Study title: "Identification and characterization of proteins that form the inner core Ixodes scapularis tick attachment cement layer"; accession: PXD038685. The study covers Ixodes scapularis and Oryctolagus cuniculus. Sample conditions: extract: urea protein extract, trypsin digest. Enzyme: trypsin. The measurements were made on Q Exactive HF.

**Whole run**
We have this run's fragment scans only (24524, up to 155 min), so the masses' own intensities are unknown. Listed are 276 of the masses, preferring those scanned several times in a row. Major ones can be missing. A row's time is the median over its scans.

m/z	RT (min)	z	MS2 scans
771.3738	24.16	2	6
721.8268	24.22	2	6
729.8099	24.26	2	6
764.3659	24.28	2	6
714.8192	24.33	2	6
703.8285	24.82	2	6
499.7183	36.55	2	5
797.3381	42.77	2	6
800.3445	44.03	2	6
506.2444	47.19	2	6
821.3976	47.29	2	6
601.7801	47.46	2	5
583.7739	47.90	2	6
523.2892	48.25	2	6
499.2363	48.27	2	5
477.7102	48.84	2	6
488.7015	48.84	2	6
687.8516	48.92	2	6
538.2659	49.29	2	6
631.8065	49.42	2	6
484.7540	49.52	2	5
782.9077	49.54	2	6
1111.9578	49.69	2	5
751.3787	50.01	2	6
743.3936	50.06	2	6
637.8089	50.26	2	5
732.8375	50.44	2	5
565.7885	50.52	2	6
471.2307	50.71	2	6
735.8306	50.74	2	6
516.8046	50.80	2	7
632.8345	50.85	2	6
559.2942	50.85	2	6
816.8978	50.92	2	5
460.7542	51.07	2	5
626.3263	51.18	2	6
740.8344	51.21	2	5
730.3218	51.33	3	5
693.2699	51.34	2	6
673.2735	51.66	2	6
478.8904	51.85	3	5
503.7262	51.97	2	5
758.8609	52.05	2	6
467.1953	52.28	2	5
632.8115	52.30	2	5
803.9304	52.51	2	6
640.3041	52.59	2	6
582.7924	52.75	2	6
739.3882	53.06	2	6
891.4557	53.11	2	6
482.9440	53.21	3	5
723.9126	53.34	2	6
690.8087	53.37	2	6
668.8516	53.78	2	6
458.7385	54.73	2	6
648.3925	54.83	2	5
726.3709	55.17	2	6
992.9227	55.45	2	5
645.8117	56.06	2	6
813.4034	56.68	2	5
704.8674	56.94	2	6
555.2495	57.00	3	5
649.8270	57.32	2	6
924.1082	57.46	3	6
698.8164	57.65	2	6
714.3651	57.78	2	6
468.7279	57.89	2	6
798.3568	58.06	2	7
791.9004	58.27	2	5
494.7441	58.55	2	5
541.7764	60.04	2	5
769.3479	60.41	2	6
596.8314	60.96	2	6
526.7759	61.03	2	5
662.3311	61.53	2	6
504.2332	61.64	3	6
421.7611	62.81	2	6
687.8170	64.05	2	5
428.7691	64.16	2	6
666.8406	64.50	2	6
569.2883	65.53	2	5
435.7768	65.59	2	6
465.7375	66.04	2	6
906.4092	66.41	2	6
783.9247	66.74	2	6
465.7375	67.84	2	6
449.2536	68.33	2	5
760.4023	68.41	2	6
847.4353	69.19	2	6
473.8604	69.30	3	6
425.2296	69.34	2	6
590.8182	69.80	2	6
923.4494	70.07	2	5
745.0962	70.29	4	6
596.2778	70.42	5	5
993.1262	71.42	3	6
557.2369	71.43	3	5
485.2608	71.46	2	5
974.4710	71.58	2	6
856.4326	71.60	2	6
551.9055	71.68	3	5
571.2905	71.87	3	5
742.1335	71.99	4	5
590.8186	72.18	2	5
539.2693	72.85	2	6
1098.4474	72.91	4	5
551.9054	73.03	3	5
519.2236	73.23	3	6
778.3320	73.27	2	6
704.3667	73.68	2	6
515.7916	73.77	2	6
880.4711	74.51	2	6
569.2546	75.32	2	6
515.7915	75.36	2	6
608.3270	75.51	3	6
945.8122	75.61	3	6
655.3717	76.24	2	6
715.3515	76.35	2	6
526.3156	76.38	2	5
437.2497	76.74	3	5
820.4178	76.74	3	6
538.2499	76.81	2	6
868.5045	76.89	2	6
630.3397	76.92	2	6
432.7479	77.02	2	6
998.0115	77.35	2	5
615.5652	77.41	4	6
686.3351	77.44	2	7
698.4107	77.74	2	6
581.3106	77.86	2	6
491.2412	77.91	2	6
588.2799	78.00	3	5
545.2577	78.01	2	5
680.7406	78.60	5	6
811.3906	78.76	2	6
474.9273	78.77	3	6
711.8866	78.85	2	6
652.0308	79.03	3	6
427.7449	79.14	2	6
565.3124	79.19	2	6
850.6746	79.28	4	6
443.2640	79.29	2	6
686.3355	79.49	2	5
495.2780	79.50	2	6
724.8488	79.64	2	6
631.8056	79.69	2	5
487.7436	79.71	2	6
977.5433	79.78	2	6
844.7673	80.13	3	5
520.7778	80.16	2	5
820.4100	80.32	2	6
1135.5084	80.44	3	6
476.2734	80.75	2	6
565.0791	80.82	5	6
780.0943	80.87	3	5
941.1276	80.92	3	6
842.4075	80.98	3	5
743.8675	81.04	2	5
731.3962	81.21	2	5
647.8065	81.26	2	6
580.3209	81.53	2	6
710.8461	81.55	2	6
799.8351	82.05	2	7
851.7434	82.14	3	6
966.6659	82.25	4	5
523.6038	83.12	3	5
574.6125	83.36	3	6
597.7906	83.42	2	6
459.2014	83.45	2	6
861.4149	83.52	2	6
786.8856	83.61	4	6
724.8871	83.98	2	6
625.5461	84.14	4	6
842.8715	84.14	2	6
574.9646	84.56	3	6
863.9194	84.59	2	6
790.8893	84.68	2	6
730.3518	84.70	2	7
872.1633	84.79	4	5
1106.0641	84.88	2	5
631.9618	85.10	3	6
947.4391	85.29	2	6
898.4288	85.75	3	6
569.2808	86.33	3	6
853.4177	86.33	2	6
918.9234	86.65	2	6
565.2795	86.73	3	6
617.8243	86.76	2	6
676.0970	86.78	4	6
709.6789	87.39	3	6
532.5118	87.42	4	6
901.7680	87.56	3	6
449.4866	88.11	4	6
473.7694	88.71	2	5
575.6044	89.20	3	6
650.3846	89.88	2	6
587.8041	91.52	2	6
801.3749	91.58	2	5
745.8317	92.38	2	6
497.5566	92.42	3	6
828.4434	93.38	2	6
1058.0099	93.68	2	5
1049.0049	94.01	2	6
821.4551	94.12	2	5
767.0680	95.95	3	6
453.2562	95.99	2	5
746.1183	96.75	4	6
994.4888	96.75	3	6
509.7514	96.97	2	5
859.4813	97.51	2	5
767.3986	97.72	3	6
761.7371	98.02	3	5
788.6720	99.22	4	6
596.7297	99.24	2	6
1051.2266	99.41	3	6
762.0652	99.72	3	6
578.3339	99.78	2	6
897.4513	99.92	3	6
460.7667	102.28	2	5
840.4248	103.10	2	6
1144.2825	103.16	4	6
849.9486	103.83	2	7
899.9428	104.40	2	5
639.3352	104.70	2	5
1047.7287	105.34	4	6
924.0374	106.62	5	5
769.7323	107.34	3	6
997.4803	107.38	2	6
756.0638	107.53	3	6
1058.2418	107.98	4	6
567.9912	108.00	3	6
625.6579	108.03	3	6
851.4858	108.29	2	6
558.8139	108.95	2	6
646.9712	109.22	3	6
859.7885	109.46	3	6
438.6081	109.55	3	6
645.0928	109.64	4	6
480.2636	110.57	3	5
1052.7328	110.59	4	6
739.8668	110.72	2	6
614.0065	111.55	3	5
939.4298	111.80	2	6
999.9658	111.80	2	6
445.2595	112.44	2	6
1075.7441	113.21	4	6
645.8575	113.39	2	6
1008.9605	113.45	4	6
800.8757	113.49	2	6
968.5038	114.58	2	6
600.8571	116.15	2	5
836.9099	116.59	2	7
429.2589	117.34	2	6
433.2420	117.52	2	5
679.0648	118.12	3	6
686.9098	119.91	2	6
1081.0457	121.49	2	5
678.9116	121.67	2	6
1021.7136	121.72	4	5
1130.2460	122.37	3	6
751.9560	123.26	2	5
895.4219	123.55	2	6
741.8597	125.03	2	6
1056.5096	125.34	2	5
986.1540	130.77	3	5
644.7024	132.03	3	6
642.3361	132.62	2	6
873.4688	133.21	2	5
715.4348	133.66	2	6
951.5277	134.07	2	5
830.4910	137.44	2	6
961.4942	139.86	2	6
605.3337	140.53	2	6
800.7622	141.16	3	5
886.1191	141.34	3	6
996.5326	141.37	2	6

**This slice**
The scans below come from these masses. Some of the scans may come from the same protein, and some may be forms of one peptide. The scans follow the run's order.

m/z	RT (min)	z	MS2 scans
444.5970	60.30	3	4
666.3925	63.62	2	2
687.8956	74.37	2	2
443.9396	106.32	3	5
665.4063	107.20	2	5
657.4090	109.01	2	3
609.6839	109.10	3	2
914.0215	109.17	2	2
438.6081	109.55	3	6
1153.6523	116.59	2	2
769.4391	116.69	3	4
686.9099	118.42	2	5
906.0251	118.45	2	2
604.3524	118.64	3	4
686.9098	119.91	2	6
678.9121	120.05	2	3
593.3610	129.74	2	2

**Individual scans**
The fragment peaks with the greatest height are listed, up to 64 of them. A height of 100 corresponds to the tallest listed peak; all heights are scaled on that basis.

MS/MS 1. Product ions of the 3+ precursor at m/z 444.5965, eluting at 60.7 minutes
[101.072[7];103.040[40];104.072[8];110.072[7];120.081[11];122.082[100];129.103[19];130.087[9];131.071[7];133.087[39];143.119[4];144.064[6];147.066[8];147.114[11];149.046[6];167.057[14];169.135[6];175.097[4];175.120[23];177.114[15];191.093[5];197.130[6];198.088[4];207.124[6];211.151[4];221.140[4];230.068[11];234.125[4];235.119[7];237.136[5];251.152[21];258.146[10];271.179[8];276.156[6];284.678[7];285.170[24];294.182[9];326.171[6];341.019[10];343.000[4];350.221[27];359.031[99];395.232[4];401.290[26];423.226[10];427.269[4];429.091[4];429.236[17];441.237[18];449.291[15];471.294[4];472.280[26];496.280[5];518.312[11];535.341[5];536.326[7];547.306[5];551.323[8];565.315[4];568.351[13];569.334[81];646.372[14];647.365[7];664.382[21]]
Marked peaks: {"imm. Q": 101.072, "imm. H": 110.072, "y1-H2O": 129.103, "y1-NH3": 130.087, "y1": 147.114, "b2": 251.152, "y2-H2O": 258.146, "y2": 276.156, "y5²⁺": 285.170, "internal VPP": 294.182, "internal PVE": 326.171, "b3": 350.221, "internal PPVE": 423.226, "b4": 449.291, "y4": 472.280, "b5-H2O": 518.312, "b5": 536.326, "y5-H2O": 551.323, "y5": 569.334, "b6-H2O": 646.372, "b6": 664.382}
Putative IDs:
- LHVVSQVPPVEK: 99%
Protein: Putative vitellogenin-2 (A0A4D5RG15)

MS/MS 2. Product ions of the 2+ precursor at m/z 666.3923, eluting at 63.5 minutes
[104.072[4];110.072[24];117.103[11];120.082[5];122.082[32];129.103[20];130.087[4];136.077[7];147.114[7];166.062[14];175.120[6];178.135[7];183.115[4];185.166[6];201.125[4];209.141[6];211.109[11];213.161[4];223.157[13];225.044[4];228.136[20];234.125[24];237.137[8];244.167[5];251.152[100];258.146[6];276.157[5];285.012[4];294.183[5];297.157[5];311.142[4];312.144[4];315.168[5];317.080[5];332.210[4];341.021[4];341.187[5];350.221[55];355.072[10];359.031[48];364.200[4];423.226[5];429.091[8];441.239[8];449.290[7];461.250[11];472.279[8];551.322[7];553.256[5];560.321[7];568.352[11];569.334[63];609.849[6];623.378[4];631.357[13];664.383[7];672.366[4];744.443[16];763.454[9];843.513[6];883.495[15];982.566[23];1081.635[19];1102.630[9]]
Same neutral mass as scan 1, in a different charge state, but 3 min later. The peaks in common include scan 1's b2, b3, b4, b6, y1, y2, y4 and y5.
Marked peaks: {"imm. H": 110.072, "y1-H2O": 129.103, "y1-NH3": 130.087, "y1": 147.114, "internal HV-CO": 209.141, "a2": 223.157, "internal QV": 228.136, "internal HV": 237.137, "b2": 251.152, "y2-H2O": 258.146, "y2": 276.157, "internal VPP": 294.183, "internal VSQ-H2O": 297.157, "internal VSQ": 315.168, "b3-H2O": 332.210, "b3": 350.221, "internal PPVE": 423.226, "b4": 449.290, "y4": 472.279, "y5-H2O": 551.322, "y5": 569.334, "y11²⁺": 609.849, "b6": 664.383, "b7": 763.454, "y8": 883.495, "y9": 982.566, "y10": 1081.635}
Putative IDs:
- LHVVSQVPPVEK: 99%
Protein: Putative vitellogenin-2 (A0A4D5RG15)

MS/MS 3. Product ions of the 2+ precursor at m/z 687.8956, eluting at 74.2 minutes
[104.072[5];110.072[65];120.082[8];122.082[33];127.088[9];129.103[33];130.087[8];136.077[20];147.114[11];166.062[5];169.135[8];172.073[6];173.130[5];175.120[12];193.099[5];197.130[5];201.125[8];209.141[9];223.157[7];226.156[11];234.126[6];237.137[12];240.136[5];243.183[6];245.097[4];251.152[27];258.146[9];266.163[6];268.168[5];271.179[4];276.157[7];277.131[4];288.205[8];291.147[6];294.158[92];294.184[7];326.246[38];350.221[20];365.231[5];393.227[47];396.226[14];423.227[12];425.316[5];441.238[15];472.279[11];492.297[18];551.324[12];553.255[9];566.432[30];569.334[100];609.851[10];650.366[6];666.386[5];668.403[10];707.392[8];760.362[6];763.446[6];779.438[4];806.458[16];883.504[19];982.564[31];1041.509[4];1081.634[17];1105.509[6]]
Compared with scan 2, the neutral mass is about 43.01 Da heavier. Recurring here: scan 2's y1, y2, y4, y5, y9, y10 and y11²⁺. Moved by the same mass: that scan's b2 to 294.158, b3 to 393.227, b4 to 492.297, b6 to 707.392, b7 to 806.458.
Marked peaks: {"imm. H": 110.072, "a1": 129.103, "y1-NH3": 130.087, "y1": 147.114, "internal VP-CO": 169.135, "internal VP": 197.130, "internal HV-CO": 209.141, "internal HV": 237.137, "y2-H2O": 258.146, "a2": 266.163, "y2": 276.157, "b2": 294.158, "internal VPP": 294.184, "a3": 365.231, "b3": 393.227, "internal PPVE": 423.227, "y4": 472.279, "b4": 492.297, "y5-H2O": 551.324, "y5": 569.334, "y11²⁺": 609.851, "y6": 668.403, "b6": 707.392, "y7-NH3": 779.438, "b7": 806.458, "y9": 982.564, "y10": 1081.634}
Putative IDs:
- [+43.0058]-LHVVSQVPPVEK: 85%
Protein: Putative vitellogenin-2 (A0A4D5RG15)

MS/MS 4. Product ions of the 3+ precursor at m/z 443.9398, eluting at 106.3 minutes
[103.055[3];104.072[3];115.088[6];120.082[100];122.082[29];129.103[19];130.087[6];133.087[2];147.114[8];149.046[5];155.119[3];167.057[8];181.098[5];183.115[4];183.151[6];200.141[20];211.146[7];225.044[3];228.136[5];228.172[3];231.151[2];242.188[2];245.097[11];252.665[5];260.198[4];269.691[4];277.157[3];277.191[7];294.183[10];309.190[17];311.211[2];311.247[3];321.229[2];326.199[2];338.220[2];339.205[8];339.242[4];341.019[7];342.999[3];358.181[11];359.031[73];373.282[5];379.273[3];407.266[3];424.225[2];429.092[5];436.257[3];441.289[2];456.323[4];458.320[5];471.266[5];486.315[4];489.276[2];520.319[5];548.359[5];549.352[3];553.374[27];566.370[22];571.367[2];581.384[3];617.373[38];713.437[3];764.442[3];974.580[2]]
Marked peaks: {"imm. F": 120.082, "y1-H2O": 129.103, "y1-NH3": 130.087, "y1": 147.114, "internal PL-CO": 183.151, "a2": 200.141, "internal PL": 211.146, "b2": 228.136, "y2-H2O": 242.188, "internal PM[+15.9949]": 245.097, "y2": 260.198, "y5-CH4SO²⁺": 277.191, "y5²⁺": 309.190, "b3-H2O": 338.220, "b3-NH3": 339.205, "internal LKP": 339.242, "internal PM[+15.9949]L": 358.181, "y3": 373.282, "b4-NH3": 436.257, "y4-CH4SO": 456.323, "internal PM[+15.9949]LL": 471.266, "y4": 520.319, "b5-H2O": 548.359, "y5-CH4SO": 553.374, "b5": 566.370, "y5": 617.373, "b6": 713.437, "y6": 764.442, "y8": 974.580}
Putative IDs:
- NLKPLFPM[+15.9949]LLK: 99%
Protein: Putative vitellogenin-2 (A0A4D5RG15)

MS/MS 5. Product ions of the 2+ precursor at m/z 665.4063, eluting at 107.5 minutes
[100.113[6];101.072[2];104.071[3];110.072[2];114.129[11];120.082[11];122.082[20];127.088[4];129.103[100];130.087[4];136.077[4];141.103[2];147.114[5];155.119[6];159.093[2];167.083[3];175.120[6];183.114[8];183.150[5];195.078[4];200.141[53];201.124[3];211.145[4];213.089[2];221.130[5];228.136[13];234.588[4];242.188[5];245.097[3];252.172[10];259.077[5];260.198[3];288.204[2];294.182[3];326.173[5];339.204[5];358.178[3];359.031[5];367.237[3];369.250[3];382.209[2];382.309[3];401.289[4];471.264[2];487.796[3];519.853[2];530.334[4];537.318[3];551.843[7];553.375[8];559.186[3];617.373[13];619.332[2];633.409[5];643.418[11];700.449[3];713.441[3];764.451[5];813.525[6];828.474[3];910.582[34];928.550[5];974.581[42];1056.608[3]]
Same neutral mass as scan 4, at another charge. Recurring here: that scan's b2, b6, y1, y2, y5 and y8.
Marked peaks: {"imm. F": 120.082, "y1-H2O": 129.103, "y1-NH3": 130.087, "y1": 147.114, "a2": 200.141, "b2": 228.136, "y2-H2O": 242.188, "y2": 260.198, "b3-NH3": 339.204, "internal PM[+15.9949]LL": 471.264, "y8²⁺": 487.796, "y9²⁺": 551.843, "y5-CH4SO": 553.375, "y5": 617.373, "precursor-CH4SO²⁺": 633.409, "y6-CH4SO": 700.449, "b6": 713.441, "y7-CH4SO": 813.525, "y8-CH4SO": 910.582, "y8": 974.581}
Putative IDs:
- NLKPLFPM[+15.9949]LLK: 99%
Protein: Putative vitellogenin-2 (A0A4D5RG15)

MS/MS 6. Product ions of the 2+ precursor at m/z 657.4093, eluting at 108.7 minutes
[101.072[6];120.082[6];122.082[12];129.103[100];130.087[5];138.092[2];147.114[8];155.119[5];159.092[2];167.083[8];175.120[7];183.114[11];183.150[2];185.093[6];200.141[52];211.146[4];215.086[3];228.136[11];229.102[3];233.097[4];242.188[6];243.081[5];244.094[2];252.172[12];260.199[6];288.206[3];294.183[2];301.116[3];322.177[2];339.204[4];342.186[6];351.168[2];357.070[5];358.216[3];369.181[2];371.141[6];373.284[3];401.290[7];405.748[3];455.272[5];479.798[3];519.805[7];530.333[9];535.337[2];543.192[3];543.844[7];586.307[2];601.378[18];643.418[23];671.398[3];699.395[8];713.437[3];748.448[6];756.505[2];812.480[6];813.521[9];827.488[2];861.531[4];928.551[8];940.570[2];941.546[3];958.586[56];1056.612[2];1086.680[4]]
Relative to scan 4, this peptide measures about 15.99 Da lighter. Shared peaks include that scan's b2, b6, y1, y2 and y3. Shifted by that mass: scan 4's y5 to 601.378, y6 to 748.448, y8 to 958.586.
Marked peaks: {"imm. F": 120.082, "y1-H2O": 129.103, "y1-NH3": 130.087, "y1": 147.114, "a2": 200.141, "b2": 228.136, "y2-H2O": 242.188, "y2": 260.199, "b3-NH3": 339.204, "internal PML": 342.186, "internal PLF": 358.216, "y3": 373.284, "b7²⁺": 405.748, "internal PLFP": 455.272, "y8²⁺": 479.798, "y9-NH3²⁺": 535.337, "y9²⁺": 543.844, "internal PLFPM": 586.307, "y5": 601.378, "internal PLFPML": 699.395, "b6": 713.437, "y6": 748.448, "y7": 861.531, "y8": 958.586, "y9": 1086.680}
Putative IDs:
- NLKPLFPMLLK: 99%
Protein: Putative vitellogenin-2 (A0A4D5RG15)

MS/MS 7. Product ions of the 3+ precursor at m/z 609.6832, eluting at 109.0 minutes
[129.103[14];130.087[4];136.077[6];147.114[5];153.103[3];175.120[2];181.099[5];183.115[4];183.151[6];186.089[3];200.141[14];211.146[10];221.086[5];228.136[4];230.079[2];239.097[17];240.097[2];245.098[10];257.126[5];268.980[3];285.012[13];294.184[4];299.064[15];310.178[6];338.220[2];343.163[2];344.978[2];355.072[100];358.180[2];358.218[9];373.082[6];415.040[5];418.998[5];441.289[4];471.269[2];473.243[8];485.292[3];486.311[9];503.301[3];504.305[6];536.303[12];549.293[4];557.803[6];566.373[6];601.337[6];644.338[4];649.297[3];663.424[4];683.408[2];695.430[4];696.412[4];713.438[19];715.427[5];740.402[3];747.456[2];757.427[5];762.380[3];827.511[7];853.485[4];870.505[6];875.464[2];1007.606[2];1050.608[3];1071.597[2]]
Relative to scan 5, this peptide measures about 497.23 Da heavier. The peaks in common include scan 5's b2, b6 and y1. Shifted by that mass: scan 5's y2 to 757.427 (y5 here).
Marked peaks: {"y1-H2O": 129.103, "y1-NH3": 130.087, "imm. Y": 136.077, "y1": 147.114, "a2": 200.141, "b2": 228.136, "y2": 310.178, "b3-H2O": 338.220, "internal PM[+15.9949]L": 358.180, "internal PLF": 358.218, "internal PM[+15.9949]LL": 471.269, "y3": 473.243, "internal KPLF": 486.311, "y8-NH3²⁺": 549.293, "y8²⁺": 557.803, "b5": 566.373, "y4": 644.338, "b6-H2O": 695.430, "b6-NH3": 696.412, "b6": 713.438, "y5-NH3": 740.402, "y5": 757.427, "y6-NH3": 853.485, "y6": 870.505, "y8-CH4SO": 1050.608}
Putative IDs:
- NLKPLFPM[+15.9949]LLK[+43.0058]YYK: 90%
Protein: Putative vitellogenin-2 (A0A4D5RG15)

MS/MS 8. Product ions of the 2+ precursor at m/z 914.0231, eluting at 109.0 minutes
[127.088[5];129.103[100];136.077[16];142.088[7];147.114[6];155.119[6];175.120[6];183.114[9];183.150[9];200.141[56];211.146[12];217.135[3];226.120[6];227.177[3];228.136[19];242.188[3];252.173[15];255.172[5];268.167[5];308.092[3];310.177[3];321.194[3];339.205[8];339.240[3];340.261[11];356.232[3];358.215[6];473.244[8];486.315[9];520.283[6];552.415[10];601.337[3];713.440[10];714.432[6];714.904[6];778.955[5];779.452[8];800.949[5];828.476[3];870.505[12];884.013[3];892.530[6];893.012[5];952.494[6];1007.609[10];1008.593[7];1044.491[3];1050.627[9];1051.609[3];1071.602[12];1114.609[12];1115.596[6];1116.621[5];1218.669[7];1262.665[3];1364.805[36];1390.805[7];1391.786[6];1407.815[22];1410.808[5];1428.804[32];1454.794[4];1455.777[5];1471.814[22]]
The same neutral mass and time as scan 7, whose b2, b6, y2, y3 and y6 recur. So it is probably the same peptide, although on its own this scan gives no match.
Marked peaks: no ion series assigned
Putative IDs: none found

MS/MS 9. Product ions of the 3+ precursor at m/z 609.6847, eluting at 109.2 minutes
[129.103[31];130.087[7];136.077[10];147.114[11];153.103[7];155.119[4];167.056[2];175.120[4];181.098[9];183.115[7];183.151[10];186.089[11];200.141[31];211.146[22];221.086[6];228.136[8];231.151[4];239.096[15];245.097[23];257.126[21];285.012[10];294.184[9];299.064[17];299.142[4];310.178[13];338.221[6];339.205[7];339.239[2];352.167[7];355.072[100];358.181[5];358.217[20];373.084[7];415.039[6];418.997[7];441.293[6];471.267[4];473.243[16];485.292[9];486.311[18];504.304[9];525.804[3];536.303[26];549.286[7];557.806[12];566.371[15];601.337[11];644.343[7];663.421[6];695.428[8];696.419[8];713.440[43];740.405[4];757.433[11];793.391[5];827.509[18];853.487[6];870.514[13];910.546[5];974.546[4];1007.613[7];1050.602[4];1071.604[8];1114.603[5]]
Same precursor as scan 7 and at about the same time. The peaks in common include scan 7's b6, y1, y2, y3, y4, y5, y6 and y8²⁺.
Marked peaks: {"y1-H2O": 129.103, "y1-NH3": 130.087, "imm. Y": 136.077, "y1": 147.114, "a2": 200.141, "b2": 228.136, "y2": 310.178, "b3-H2O": 338.221, "b3-NH3": 339.205, "internal LKP": 339.239, "internal PM[+15.9949]L": 358.181, "internal PLF": 358.217, "internal PM[+15.9949]LL": 471.267, "y3": 473.243, "internal KPLF": 486.311, "y8-CH4SO²⁺": 525.804, "y8²⁺": 557.806, "b5": 566.371, "y4": 644.343, "b6-H2O": 695.428, "b6-NH3": 696.419, "b6": 713.440, "y5-NH3": 740.405, "y5": 757.433, "y6-NH3": 853.487, "y6": 870.514, "y8-CH4SO": 1050.602, "y8": 1114.603}
Putative IDs:
- NLKPLFPM[+15.9949]LLK[+43.0058]YYK: 90%
Protein: Putative vitellogenin-2 (A0A4D5RG15)

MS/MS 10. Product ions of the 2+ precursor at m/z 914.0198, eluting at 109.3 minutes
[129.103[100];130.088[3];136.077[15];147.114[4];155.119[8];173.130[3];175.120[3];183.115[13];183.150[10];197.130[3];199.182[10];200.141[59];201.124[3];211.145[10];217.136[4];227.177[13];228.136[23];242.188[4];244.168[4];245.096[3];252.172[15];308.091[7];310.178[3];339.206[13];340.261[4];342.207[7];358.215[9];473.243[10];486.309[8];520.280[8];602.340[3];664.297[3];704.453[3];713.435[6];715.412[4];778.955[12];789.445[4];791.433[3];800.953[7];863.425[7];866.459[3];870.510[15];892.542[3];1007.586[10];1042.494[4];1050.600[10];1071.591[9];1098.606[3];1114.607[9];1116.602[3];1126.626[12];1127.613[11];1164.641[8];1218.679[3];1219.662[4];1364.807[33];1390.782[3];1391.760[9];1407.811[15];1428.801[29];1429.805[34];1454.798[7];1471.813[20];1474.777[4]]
The same neutral mass as scan 7, in a different charge state and at about the same time. The peaks in common include that scan's b2, b6, y1, y2, y3 and y6.
Marked peaks: {"y1-H2O": 129.103, "y1-NH3": 130.088, "imm. Y": 136.077, "y1": 147.114, "a2": 200.141, "b2": 228.136, "y2": 310.178, "b3-NH3": 339.206, "internal PLF": 358.215, "y3": 473.243, "internal KPLF": 486.309, "b6": 713.435, "y6": 870.510, "y8-CH4SO": 1050.600, "y8": 1114.607, "y11-CH4SO": 1407.811, "y11-NH3": 1454.798, "y11": 1471.813}
Putative IDs:
- NLKPLFPM[+15.9949]LLK[+43.0058]YYK: 80%
Protein: Putative vitellogenin-2 (A0A4D5RG15), if the peptide is right

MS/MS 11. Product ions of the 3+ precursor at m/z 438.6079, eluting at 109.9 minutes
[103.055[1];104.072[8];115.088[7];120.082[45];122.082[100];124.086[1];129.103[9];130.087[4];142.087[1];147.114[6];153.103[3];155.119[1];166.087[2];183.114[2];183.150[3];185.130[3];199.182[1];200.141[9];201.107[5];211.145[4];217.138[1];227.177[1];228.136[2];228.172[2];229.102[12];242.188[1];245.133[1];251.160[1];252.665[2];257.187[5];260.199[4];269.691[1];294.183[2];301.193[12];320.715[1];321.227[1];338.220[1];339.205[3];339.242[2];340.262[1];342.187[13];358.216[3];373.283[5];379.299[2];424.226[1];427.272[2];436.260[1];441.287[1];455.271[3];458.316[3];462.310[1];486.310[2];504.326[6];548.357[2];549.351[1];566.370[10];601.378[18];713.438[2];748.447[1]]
Same neutral mass as scan 6, in a different charge state. The peaks in common include that scan's b2, b6, y1, y2, y3, y5 and y6.
Marked peaks: {"imm. F": 120.082, "y1-H2O": 129.103, "y1-NH3": 130.087, "y1": 147.114, "a2": 200.141, "b2": 228.136, "y2-H2O": 242.188, "y4²⁺": 252.665, "y2": 260.199, "y5²⁺": 301.193, "b3-H2O": 338.220, "b3-NH3": 339.205, "internal LKP": 339.242, "internal PML": 342.187, "internal PLF": 358.216, "y3": 373.283, "b4-NH3": 436.260, "internal PLFP": 455.271, "y4-H2O": 486.310, "y4": 504.326, "b5-H2O": 548.357, "b5": 566.370, "y5": 601.378, "b6": 713.438, "y6": 748.447}
Putative IDs:
- NLKPLFPMLLK: 99%
Protein: Putative vitellogenin-2 (A0A4D5RG15)

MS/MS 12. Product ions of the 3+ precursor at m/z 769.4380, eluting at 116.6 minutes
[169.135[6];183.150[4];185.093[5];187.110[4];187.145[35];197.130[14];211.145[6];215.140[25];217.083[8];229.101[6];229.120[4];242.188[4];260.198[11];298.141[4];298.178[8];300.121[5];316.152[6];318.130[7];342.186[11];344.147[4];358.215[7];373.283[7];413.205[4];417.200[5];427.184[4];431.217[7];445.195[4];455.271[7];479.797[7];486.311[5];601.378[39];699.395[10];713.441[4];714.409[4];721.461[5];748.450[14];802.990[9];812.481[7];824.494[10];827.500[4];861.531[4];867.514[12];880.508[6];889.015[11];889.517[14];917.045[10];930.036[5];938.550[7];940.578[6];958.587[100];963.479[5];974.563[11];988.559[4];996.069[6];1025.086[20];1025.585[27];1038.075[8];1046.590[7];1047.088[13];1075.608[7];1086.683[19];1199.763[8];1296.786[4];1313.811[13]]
Compared with scan 6, this peptide measures about 992.49 Da heavier. The peaks in common include that scan's y2, y3, y5, y6, y7, y8, y8²⁺ and y9.
Marked peaks: {"internal PL-CO": 183.150, "y3²⁺": 187.145, "b2-H2O": 197.130, "internal PL": 211.145, "b2": 215.140, "internal TD": 217.083, "internal PM": 229.101, "internal VE": 229.120, "y2-H2O": 242.188, "y2": 260.198, "internal TDV-H2O": 298.141, "b3-H2O": 298.178, "internal TTD-H2O": 300.121, "internal TDV": 316.152, "internal TTD": 318.130, "internal PML": 342.186, "internal DVE": 344.147, "internal PLF": 358.215, "y3": 373.283, "b4-H2O": 413.205, "internal TTDV": 417.200, "b4": 431.217, "internal TDVE": 445.195, "internal PLFP": 455.271, "y8²⁺": 479.797, "y4-H2O": 486.311, "y5": 601.378, "internal PLFPML": 699.395, "y6": 748.450, "y13²⁺": 824.494, "y7": 861.531, "y14-NH3²⁺": 880.508, "y14²⁺": 889.015, "y14²⁺+i": 889.517, "y15-NH3²⁺": 930.036, "y15²⁺": 938.550, "y8": 958.587, "y16²⁺": 996.069, "y17-NH3²⁺": 1038.075, "y17²⁺": 1046.590, "y17²⁺+i": 1047.088, "y9": 1086.683, "y10": 1199.763, "y11-NH3": 1296.786, "y11": 1313.811}
Putative IDs:
- LTTDVEYK[+43.0058]NLKPLFPMLLK: 85%
Protein: Putative vitellogenin-2 (A0A4D5RG15)

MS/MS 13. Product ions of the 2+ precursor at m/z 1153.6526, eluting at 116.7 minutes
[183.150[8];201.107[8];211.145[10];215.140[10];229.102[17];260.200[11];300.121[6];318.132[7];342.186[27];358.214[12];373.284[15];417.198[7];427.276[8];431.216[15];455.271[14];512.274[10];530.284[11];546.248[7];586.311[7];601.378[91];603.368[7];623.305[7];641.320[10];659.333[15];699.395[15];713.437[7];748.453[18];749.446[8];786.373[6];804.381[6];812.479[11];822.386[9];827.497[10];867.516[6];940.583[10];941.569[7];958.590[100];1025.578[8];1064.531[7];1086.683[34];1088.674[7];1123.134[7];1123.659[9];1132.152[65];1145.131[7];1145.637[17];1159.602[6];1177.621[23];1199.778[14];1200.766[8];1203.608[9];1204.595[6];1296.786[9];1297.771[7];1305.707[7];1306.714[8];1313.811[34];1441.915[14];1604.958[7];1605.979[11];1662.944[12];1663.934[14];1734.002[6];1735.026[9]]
Same neutral mass as scan 12, at another charge and at about the same time. Recurring here: scan 12's y2, y3, y5, y6, y8, y9, y10 and y11.
Marked peaks: {"internal PL-CO": 183.150, "internal PM-CO": 201.107, "internal PL": 211.145, "b2": 215.140, "internal PM": 229.102, "y2": 260.200, "internal TTD-H2O": 300.121, "internal TTD": 318.132, "internal PML": 342.186, "internal PLF": 358.214, "y3": 373.284, "internal TTDV": 417.198, "b4": 431.216, "internal PLFP": 455.271, "b5-H2O": 512.274, "b5": 530.284, "internal PLFPM": 586.311, "y5": 601.378, "b6-H2O": 641.320, "b6": 659.333, "internal PLFPML": 699.395, "y6": 748.453, "b7-H2O": 804.381, "b7": 822.386, "y8-NH3": 941.569, "y8": 958.590, "y9": 1086.683, "precursor-NH3²⁺": 1145.131, "precursor-NH3²⁺+i": 1145.637, "y10": 1199.778, "b10-NH3": 1203.608, "y11-NH3": 1296.786, "y11": 1313.811}
Putative IDs:
- LTTDVEYK[+43.0058]NLKPLFPMLLK: 90%
Protein: Putative vitellogenin-2 (A0A4D5RG15)

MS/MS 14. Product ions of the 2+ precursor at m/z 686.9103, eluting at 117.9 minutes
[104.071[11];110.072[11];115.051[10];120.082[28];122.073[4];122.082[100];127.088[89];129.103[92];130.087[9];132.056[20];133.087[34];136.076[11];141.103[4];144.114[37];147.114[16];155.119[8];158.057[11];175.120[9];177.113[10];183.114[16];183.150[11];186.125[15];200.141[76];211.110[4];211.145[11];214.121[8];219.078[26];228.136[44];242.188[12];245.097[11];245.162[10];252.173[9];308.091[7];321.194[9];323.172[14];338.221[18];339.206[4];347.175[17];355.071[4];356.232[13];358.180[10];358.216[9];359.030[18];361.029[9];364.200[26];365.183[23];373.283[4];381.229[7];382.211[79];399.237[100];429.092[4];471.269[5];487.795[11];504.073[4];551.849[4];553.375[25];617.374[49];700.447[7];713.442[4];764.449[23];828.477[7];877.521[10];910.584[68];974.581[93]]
Against scan 5, the neutral mass is about 43.01 Da heavier. Recurring here: that scan's b2, y1, y5, y8 and y8²⁺.
Marked peaks: {"imm. F": 120.082, "y1-H2O": 129.103, "y1-NH3": 130.087, "y1": 147.114, "a2": 200.141, "b2-NH3": 211.110, "b2": 228.136, "y2-H2O": 242.188, "internal PM[+15.9949]L": 358.180, "internal PLF": 358.216, "y3": 373.283, "b3-H2O": 381.229, "b3-NH3": 382.211, "b3": 399.237, "internal PM[+15.9949]LL": 471.269, "y8²⁺": 487.795, "y5-CH4SO": 553.375, "y5": 617.374, "y6-CH4SO": 700.447, "y6": 764.449, "y7": 877.521, "y8-CH4SO": 910.584, "y8": 974.581}
Putative IDs:
- NLK[+43.0058]PLFPM[+15.9949]LLK: 90%
Protein: Putative vitellogenin-2 (A0A4D5RG15)

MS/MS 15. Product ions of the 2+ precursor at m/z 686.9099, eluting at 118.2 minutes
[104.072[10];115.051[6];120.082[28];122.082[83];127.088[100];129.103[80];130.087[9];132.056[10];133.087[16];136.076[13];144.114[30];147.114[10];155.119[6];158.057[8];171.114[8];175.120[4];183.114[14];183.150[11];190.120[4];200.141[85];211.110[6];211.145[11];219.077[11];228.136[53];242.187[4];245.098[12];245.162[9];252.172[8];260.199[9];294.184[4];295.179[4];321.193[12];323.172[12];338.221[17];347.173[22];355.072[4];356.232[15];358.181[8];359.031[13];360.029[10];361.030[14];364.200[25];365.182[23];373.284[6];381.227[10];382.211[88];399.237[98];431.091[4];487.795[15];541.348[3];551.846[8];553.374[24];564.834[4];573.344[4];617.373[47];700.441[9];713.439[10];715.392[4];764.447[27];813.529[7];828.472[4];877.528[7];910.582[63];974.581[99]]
Same precursor as scan 14 and at about the same time. The peaks in common include scan 14's b3, y1, y3, y5, y6, y7, y8 and y8²⁺.
Marked peaks: {"imm. F": 120.082, "y1-H2O": 129.103, "y1-NH3": 130.087, "y1": 147.114, "internal PL-CO": 183.150, "a2": 200.141, "b2-NH3": 211.110, "internal PL": 211.145, "b2": 228.136, "y2-H2O": 242.187, "internal PM[+15.9949]": 245.098, "y2": 260.199, "internal PM[+15.9949]L": 358.181, "y3": 373.284, "b3-H2O": 381.227, "b3-NH3": 382.211, "b3": 399.237, "y8²⁺": 487.795, "y9-CH4SO²⁺": 541.348, "y5-CH4SO": 553.374, "y9-NH3²⁺": 564.834, "y9²⁺": 573.344, "y5": 617.373, "y6-CH4SO": 700.441, "internal PLFPM[+15.9949]L": 715.392, "y6": 764.447, "y7-CH4SO": 813.529, "y7": 877.528, "y8-CH4SO": 910.582, "y8": 974.581}
Putative IDs:
- NLK[+43.0058]PLFPM[+15.9949]LLK: 90%
Protein: Putative vitellogenin-2 (A0A4D5RG15)

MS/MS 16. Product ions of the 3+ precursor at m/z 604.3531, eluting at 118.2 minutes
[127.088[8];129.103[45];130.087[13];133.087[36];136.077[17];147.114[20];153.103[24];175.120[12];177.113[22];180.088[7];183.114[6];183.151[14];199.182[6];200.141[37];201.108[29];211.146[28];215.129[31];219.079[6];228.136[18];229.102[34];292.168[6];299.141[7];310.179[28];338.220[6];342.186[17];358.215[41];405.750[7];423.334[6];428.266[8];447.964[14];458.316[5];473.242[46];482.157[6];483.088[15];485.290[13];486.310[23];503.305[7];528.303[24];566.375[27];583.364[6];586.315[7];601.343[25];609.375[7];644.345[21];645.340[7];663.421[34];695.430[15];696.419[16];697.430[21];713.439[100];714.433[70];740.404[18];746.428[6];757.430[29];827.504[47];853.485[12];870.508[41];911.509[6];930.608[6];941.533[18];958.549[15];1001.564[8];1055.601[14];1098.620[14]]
Relative to scan 7, this peptide measures about 15.99 Da lighter. The peaks in common include scan 7's b5, b6, y1, y2, y3, y4, y5 and y6.
Marked peaks: {"y1-H2O": 129.103, "y1-NH3": 130.087, "imm. Y": 136.077, "y1": 147.114, "a2": 200.141, "b2": 228.136, "y2-H2O": 292.168, "y2": 310.179, "b3-H2O": 338.220, "internal PML": 342.186, "internal PLF": 358.215, "b7²⁺": 405.750, "y3": 473.242, "internal KPLF": 486.310, "b5": 566.375, "internal PLFPM": 586.315, "y4": 644.345, "b6-H2O": 695.430, "b6-NH3": 696.419, "b6": 713.439, "y5-NH3": 740.404, "y5": 757.430, "y6-NH3": 853.485, "y6": 870.508, "b8": 941.533, "y7": 1001.564}
Putative IDs:
- NLKPLFPMLLK[+43.0058]YYK: 90%
Protein: Putative vitellogenin-2 (A0A4D5RG15)

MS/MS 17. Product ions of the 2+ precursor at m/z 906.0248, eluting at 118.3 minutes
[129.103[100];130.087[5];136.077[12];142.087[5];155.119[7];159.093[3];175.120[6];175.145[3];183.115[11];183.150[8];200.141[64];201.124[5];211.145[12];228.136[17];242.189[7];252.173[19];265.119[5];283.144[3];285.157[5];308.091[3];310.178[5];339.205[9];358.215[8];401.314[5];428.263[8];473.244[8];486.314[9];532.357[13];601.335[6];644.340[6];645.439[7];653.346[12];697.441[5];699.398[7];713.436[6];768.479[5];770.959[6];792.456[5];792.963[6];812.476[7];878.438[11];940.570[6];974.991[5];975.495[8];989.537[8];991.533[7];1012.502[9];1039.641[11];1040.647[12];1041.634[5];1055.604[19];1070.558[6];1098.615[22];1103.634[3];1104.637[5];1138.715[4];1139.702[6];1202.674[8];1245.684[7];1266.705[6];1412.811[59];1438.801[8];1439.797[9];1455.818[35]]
Marked peaks: {"y1-H2O": 129.103, "y1-NH3": 130.087, "imm. Y": 136.077, "a2": 200.141, "b2": 228.136, "y2": 310.178, "b3-NH3": 339.205, "internal PLF": 358.215, "y3": 473.244, "internal KPLF": 486.314, "y4": 644.340, "internal PLFPML": 699.398, "b6": 713.436, "y12²⁺": 792.456, "y12²⁺+i": 792.963, "y8": 1098.615, "y9": 1245.684, "y11-NH3": 1438.801, "y11-NH3+i": 1439.797, "y11": 1455.818}
Putative IDs:
- NLKPLFPMLLK[+43.0058]YYK: 35%
Protein: Putative vitellogenin-2 (A0A4D5RG15), if the peptide is right

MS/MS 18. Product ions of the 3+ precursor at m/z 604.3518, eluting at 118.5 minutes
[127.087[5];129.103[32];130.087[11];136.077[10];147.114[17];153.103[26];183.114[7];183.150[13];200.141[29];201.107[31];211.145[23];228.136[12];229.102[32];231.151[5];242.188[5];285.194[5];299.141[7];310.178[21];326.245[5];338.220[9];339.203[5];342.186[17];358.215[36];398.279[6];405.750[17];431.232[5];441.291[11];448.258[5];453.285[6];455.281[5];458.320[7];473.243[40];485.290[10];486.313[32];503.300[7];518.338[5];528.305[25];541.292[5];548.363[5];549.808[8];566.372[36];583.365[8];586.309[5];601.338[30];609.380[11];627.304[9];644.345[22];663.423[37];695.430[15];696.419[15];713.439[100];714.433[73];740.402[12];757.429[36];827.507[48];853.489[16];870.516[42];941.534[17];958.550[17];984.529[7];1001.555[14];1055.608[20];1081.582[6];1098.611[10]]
Same precursor as scan 16 and at about the same time. Shared peaks include scan 16's b8, y1, y2, y3, y4, y5, y6 and y7.
Marked peaks: {"y1-H2O": 129.103, "y1-NH3": 130.087, "imm. Y": 136.077, "y1": 147.114, "internal PL-CO": 183.150, "a2": 200.141, "internal PM-CO": 201.107, "internal PL": 211.145, "b2": 228.136, "internal PM": 229.102, "internal LK": 242.188, "internal LK[+43.0058]": 285.194, "y2": 310.178, "b3-H2O": 338.220, "b3-NH3": 339.203, "internal PML": 342.186, "internal PLF": 358.215, "internal LLK[+43.0058]": 398.279, "b7²⁺": 405.750, "internal LK[+43.0058]Y": 448.258, "b4": 453.285, "y3": 473.243, "internal KPLF": 486.313, "y8-NH3²⁺": 541.292, "b5-H2O": 548.363, "y8²⁺": 549.808, "b5": 566.372, "internal PLFPM": 586.309, "y4": 644.345, "b6-H2O": 695.430, "b6-NH3": 696.419, "b6": 713.439, "y5-NH3": 740.402, "y5": 757.429, "y6-NH3": 853.489, "y6": 870.516, "b8": 941.534, "y7-NH3": 984.529, "y7": 1001.555, "y8-NH3": 1081.582, "y8": 1098.611}
Putative IDs:
- NLKPLFPMLLK[+43.0058]YYK: 90%
Protein: Putative vitellogenin-2 (A0A4D5RG15)

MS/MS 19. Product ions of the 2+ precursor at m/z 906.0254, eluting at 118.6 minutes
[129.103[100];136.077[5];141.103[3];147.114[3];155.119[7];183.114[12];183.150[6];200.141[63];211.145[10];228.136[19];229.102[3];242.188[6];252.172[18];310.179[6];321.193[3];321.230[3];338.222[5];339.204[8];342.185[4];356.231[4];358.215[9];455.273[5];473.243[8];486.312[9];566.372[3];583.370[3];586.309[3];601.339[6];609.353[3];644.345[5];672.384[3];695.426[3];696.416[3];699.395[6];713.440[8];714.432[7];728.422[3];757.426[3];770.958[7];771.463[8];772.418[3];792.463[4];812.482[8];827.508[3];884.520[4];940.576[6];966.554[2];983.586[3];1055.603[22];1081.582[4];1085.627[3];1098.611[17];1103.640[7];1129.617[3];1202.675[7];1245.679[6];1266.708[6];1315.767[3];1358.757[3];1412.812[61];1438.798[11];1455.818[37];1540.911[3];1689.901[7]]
Marked peaks: {"y1-H2O": 129.103, "imm. Y": 136.077, "y1": 147.114, "a2": 200.141, "b2": 228.136, "y2": 310.179, "b3-H2O": 338.222, "b3-NH3": 339.204, "internal PML": 342.185, "b3": 356.231, "internal PLF": 358.215, "internal PMLL": 455.273, "y3": 473.243, "internal KPLF": 486.312, "b5": 566.372, "internal PLFPM": 586.309, "y4": 644.345, "b6-H2O": 695.426, "b6-NH3": 696.416, "internal PLFPML": 699.395, "b6": 713.440, "y5": 757.426, "y12²⁺": 792.463, "y8-NH3": 1081.582, "y8": 1098.611, "y9": 1245.679, "y10": 1358.757, "y11-NH3": 1438.798, "y11": 1455.818}
Putative IDs:
- NLKPLFPMLLK[+43.0058]YYK: 25%
Protein: Putative vitellogenin-2 (A0A4D5RG15), if the peptide is right

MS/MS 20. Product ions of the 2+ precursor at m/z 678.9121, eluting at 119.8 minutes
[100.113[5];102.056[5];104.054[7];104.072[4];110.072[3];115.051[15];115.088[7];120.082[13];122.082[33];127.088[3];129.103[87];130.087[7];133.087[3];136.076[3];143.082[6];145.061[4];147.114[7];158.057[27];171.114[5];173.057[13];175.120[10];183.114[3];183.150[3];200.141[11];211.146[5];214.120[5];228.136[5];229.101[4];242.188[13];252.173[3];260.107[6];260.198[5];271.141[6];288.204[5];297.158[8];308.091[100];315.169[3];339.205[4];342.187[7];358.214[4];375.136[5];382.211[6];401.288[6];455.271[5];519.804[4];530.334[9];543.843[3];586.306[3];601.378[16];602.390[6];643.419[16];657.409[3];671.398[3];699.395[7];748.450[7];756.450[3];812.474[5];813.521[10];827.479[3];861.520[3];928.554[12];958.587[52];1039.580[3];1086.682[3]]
Relative to scan 15, this peptide measures about 16.00 Da lighter. Shared peaks include scan 15's y1 and y2. Shifted by that mass: scan 15's y5 to 601.378, y6 to 748.450, y8 to 958.587.
Marked peaks: {"imm. M": 104.054, "imm. F": 120.082, "y1-H2O": 129.103, "y1-NH3": 130.087, "y1": 147.114, "b1": 158.057, "y2-H2O": 242.188, "y2": 260.198, "b2": 271.141, "internal PML": 342.187, "internal PLF": 358.214, "b3-NH3": 382.211, "internal PLFP": 455.271, "y9²⁺": 543.843, "internal PLFPM": 586.306, "y5": 601.378, "internal PLFPML": 699.395, "y6": 748.450, "b6": 756.450, "y8": 958.587, "y9": 1086.682}
Putative IDs:
- [+43.0058]-NLKPLFPMLLK: 90%
Protein: Putative vitellogenin-2 (A0A4D5RG15)

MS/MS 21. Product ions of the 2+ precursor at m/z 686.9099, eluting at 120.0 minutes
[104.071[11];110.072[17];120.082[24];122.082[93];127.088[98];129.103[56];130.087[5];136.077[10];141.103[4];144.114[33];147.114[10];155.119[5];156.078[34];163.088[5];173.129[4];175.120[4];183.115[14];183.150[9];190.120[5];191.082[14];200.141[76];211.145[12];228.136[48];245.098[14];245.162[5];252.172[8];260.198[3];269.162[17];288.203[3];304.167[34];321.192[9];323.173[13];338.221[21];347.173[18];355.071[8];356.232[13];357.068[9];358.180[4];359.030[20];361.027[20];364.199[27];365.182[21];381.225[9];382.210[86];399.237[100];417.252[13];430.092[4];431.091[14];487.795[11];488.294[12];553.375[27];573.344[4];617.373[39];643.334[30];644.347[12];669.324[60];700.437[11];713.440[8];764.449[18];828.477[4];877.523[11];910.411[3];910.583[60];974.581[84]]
Marked peaks: no ion series assigned
Putative IDs: unidentified

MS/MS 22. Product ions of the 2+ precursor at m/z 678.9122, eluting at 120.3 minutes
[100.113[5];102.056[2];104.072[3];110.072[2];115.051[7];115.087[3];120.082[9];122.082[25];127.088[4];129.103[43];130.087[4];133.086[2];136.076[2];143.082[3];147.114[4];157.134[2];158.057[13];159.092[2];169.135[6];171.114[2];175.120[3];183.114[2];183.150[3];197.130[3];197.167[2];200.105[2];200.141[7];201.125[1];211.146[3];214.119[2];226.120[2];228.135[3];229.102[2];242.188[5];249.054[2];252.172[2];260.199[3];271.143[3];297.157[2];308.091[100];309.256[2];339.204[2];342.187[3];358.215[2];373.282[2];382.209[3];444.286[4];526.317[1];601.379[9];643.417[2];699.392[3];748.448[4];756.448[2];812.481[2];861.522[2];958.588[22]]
The same precursor as scan 20. The peaks in common include that scan's b1, b2, b6, y1, y2, y5, y6 and y8.
Marked peaks: {"imm. F": 120.082, "y1-H2O": 129.103, "y1-NH3": 130.087, "y1": 147.114, "b1": 158.057, "y2-H2O": 242.188, "y2": 260.199, "b2": 271.143, "internal PML": 342.187, "internal PLF": 358.215, "y3": 373.282, "b3-NH3": 382.209, "y5": 601.379, "internal PLFPML": 699.392, "y6": 748.448, "b6": 756.448, "y8": 958.588}
Putative IDs:
- [+43.0058]-NLKPLFPMLLK: 85%
Protein: Putative vitellogenin-2 (A0A4D5RG15)

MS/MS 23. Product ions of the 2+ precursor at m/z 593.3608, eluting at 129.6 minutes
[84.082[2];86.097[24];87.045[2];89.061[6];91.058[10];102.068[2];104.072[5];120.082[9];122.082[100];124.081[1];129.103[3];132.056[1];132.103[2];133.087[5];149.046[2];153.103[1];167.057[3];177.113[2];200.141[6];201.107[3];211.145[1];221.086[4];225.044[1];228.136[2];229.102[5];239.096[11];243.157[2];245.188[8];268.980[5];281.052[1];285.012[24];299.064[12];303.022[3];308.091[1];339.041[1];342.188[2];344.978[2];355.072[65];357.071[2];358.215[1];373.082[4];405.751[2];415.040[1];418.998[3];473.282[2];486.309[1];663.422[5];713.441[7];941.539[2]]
Against scan 11, the neutral mass is about 128.09 Da lighter. Shared peaks include scan 11's b2 and b6. Moved by the same mass: scan 11's y2 to 132.103 (y1 here), y3 to 245.188 (y2 here), y5 to 473.282 (y4 here).
Marked peaks: {"imm. K-NH3": 84.082, "imm. L/I": 86.097, "imm. F": 120.082, "y1": 132.103, "a2": 200.141, "b2": 228.136, "y2": 245.188, "b7²⁺": 405.751, "y4": 473.282, "b6": 713.441, "b8": 941.539}
Putative IDs:
- NLKPLFPMLL: 70%
Protein: Putative vitellogenin-2 (A0A4D5RG15), if the peptide is right

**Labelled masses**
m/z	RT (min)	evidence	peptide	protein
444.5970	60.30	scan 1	LHVVSQVPPVEK	Putative vitellogenin-2 (A0A4D5RG15)
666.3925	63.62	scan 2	LHVVSQVPPVEK	Putative vitellogenin-2 (A0A4D5RG15)
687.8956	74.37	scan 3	[+43.0058]-LHVVSQVPPVEK	Putative vitellogenin-2 (A0A4D5RG15)
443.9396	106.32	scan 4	NLKPLFPM[+15.9949]LLK	Putative vitellogenin-2 (A0A4D5RG15)
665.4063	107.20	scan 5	NLKPLFPM[+15.9949]LLK	Putative vitellogenin-2 (A0A4D5RG15)
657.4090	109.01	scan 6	NLKPLFPMLLK	Putative vitellogenin-2 (A0A4D5RG15)
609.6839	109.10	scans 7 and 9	NLKPLFPM[+15.9949]LLK[+43.0058]YYK	Putative vitellogenin-2 (A0A4D5RG15)
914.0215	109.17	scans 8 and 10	NLKPLFPM[+15.9949]LLK[+43.0058]YYK (uncertain)	Putative vitellogenin-2 (A0A4D5RG15), if the peptide is right
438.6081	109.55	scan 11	NLKPLFPMLLK	Putative vitellogenin-2 (A0A4D5RG15)
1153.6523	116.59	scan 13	LTTDVEYK[+43.0058]NLKPLFPMLLK	Putative vitellogenin-2 (A0A4D5RG15)
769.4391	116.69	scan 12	LTTDVEYK[+43.0058]NLKPLFPMLLK	Putative vitellogenin-2 (A0A4D5RG15)
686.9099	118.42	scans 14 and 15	NLK[+43.0058]PLFPM[+15.9949]LLK	Putative vitellogenin-2 (A0A4D5RG15)
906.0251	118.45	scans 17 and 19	NLKPLFPMLLK[+43.0058]YYK (only a guess)	Putative vitellogenin-2 (A0A4D5RG15), if the peptide is right
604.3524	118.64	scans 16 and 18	NLKPLFPMLLK[+43.0058]YYK	Putative vitellogenin-2 (A0A4D5RG15)
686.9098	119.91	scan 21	unlabelled	-
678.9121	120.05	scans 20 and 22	[+43.0058]-NLKPLFPMLLK	Putative vitellogenin-2 (A0A4D5RG15)
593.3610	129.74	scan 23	NLKPLFPMLL (uncertain)	Putative vitellogenin-2 (A0A4D5RG15), if the peptide is right

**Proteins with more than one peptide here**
- Scans 1, 2, 3, 4, 5, 6, 7, 9, 11, 12, 13, 14, 15, 16, 18, 20 and 22: 4 peptides of Putative vitellogenin-2 (A0A4D5RG15). These scans cover residues 1250-1271 and 1294-1305 of its 1537 residues. Scans 10, 17, 19 and 23 may belong here too.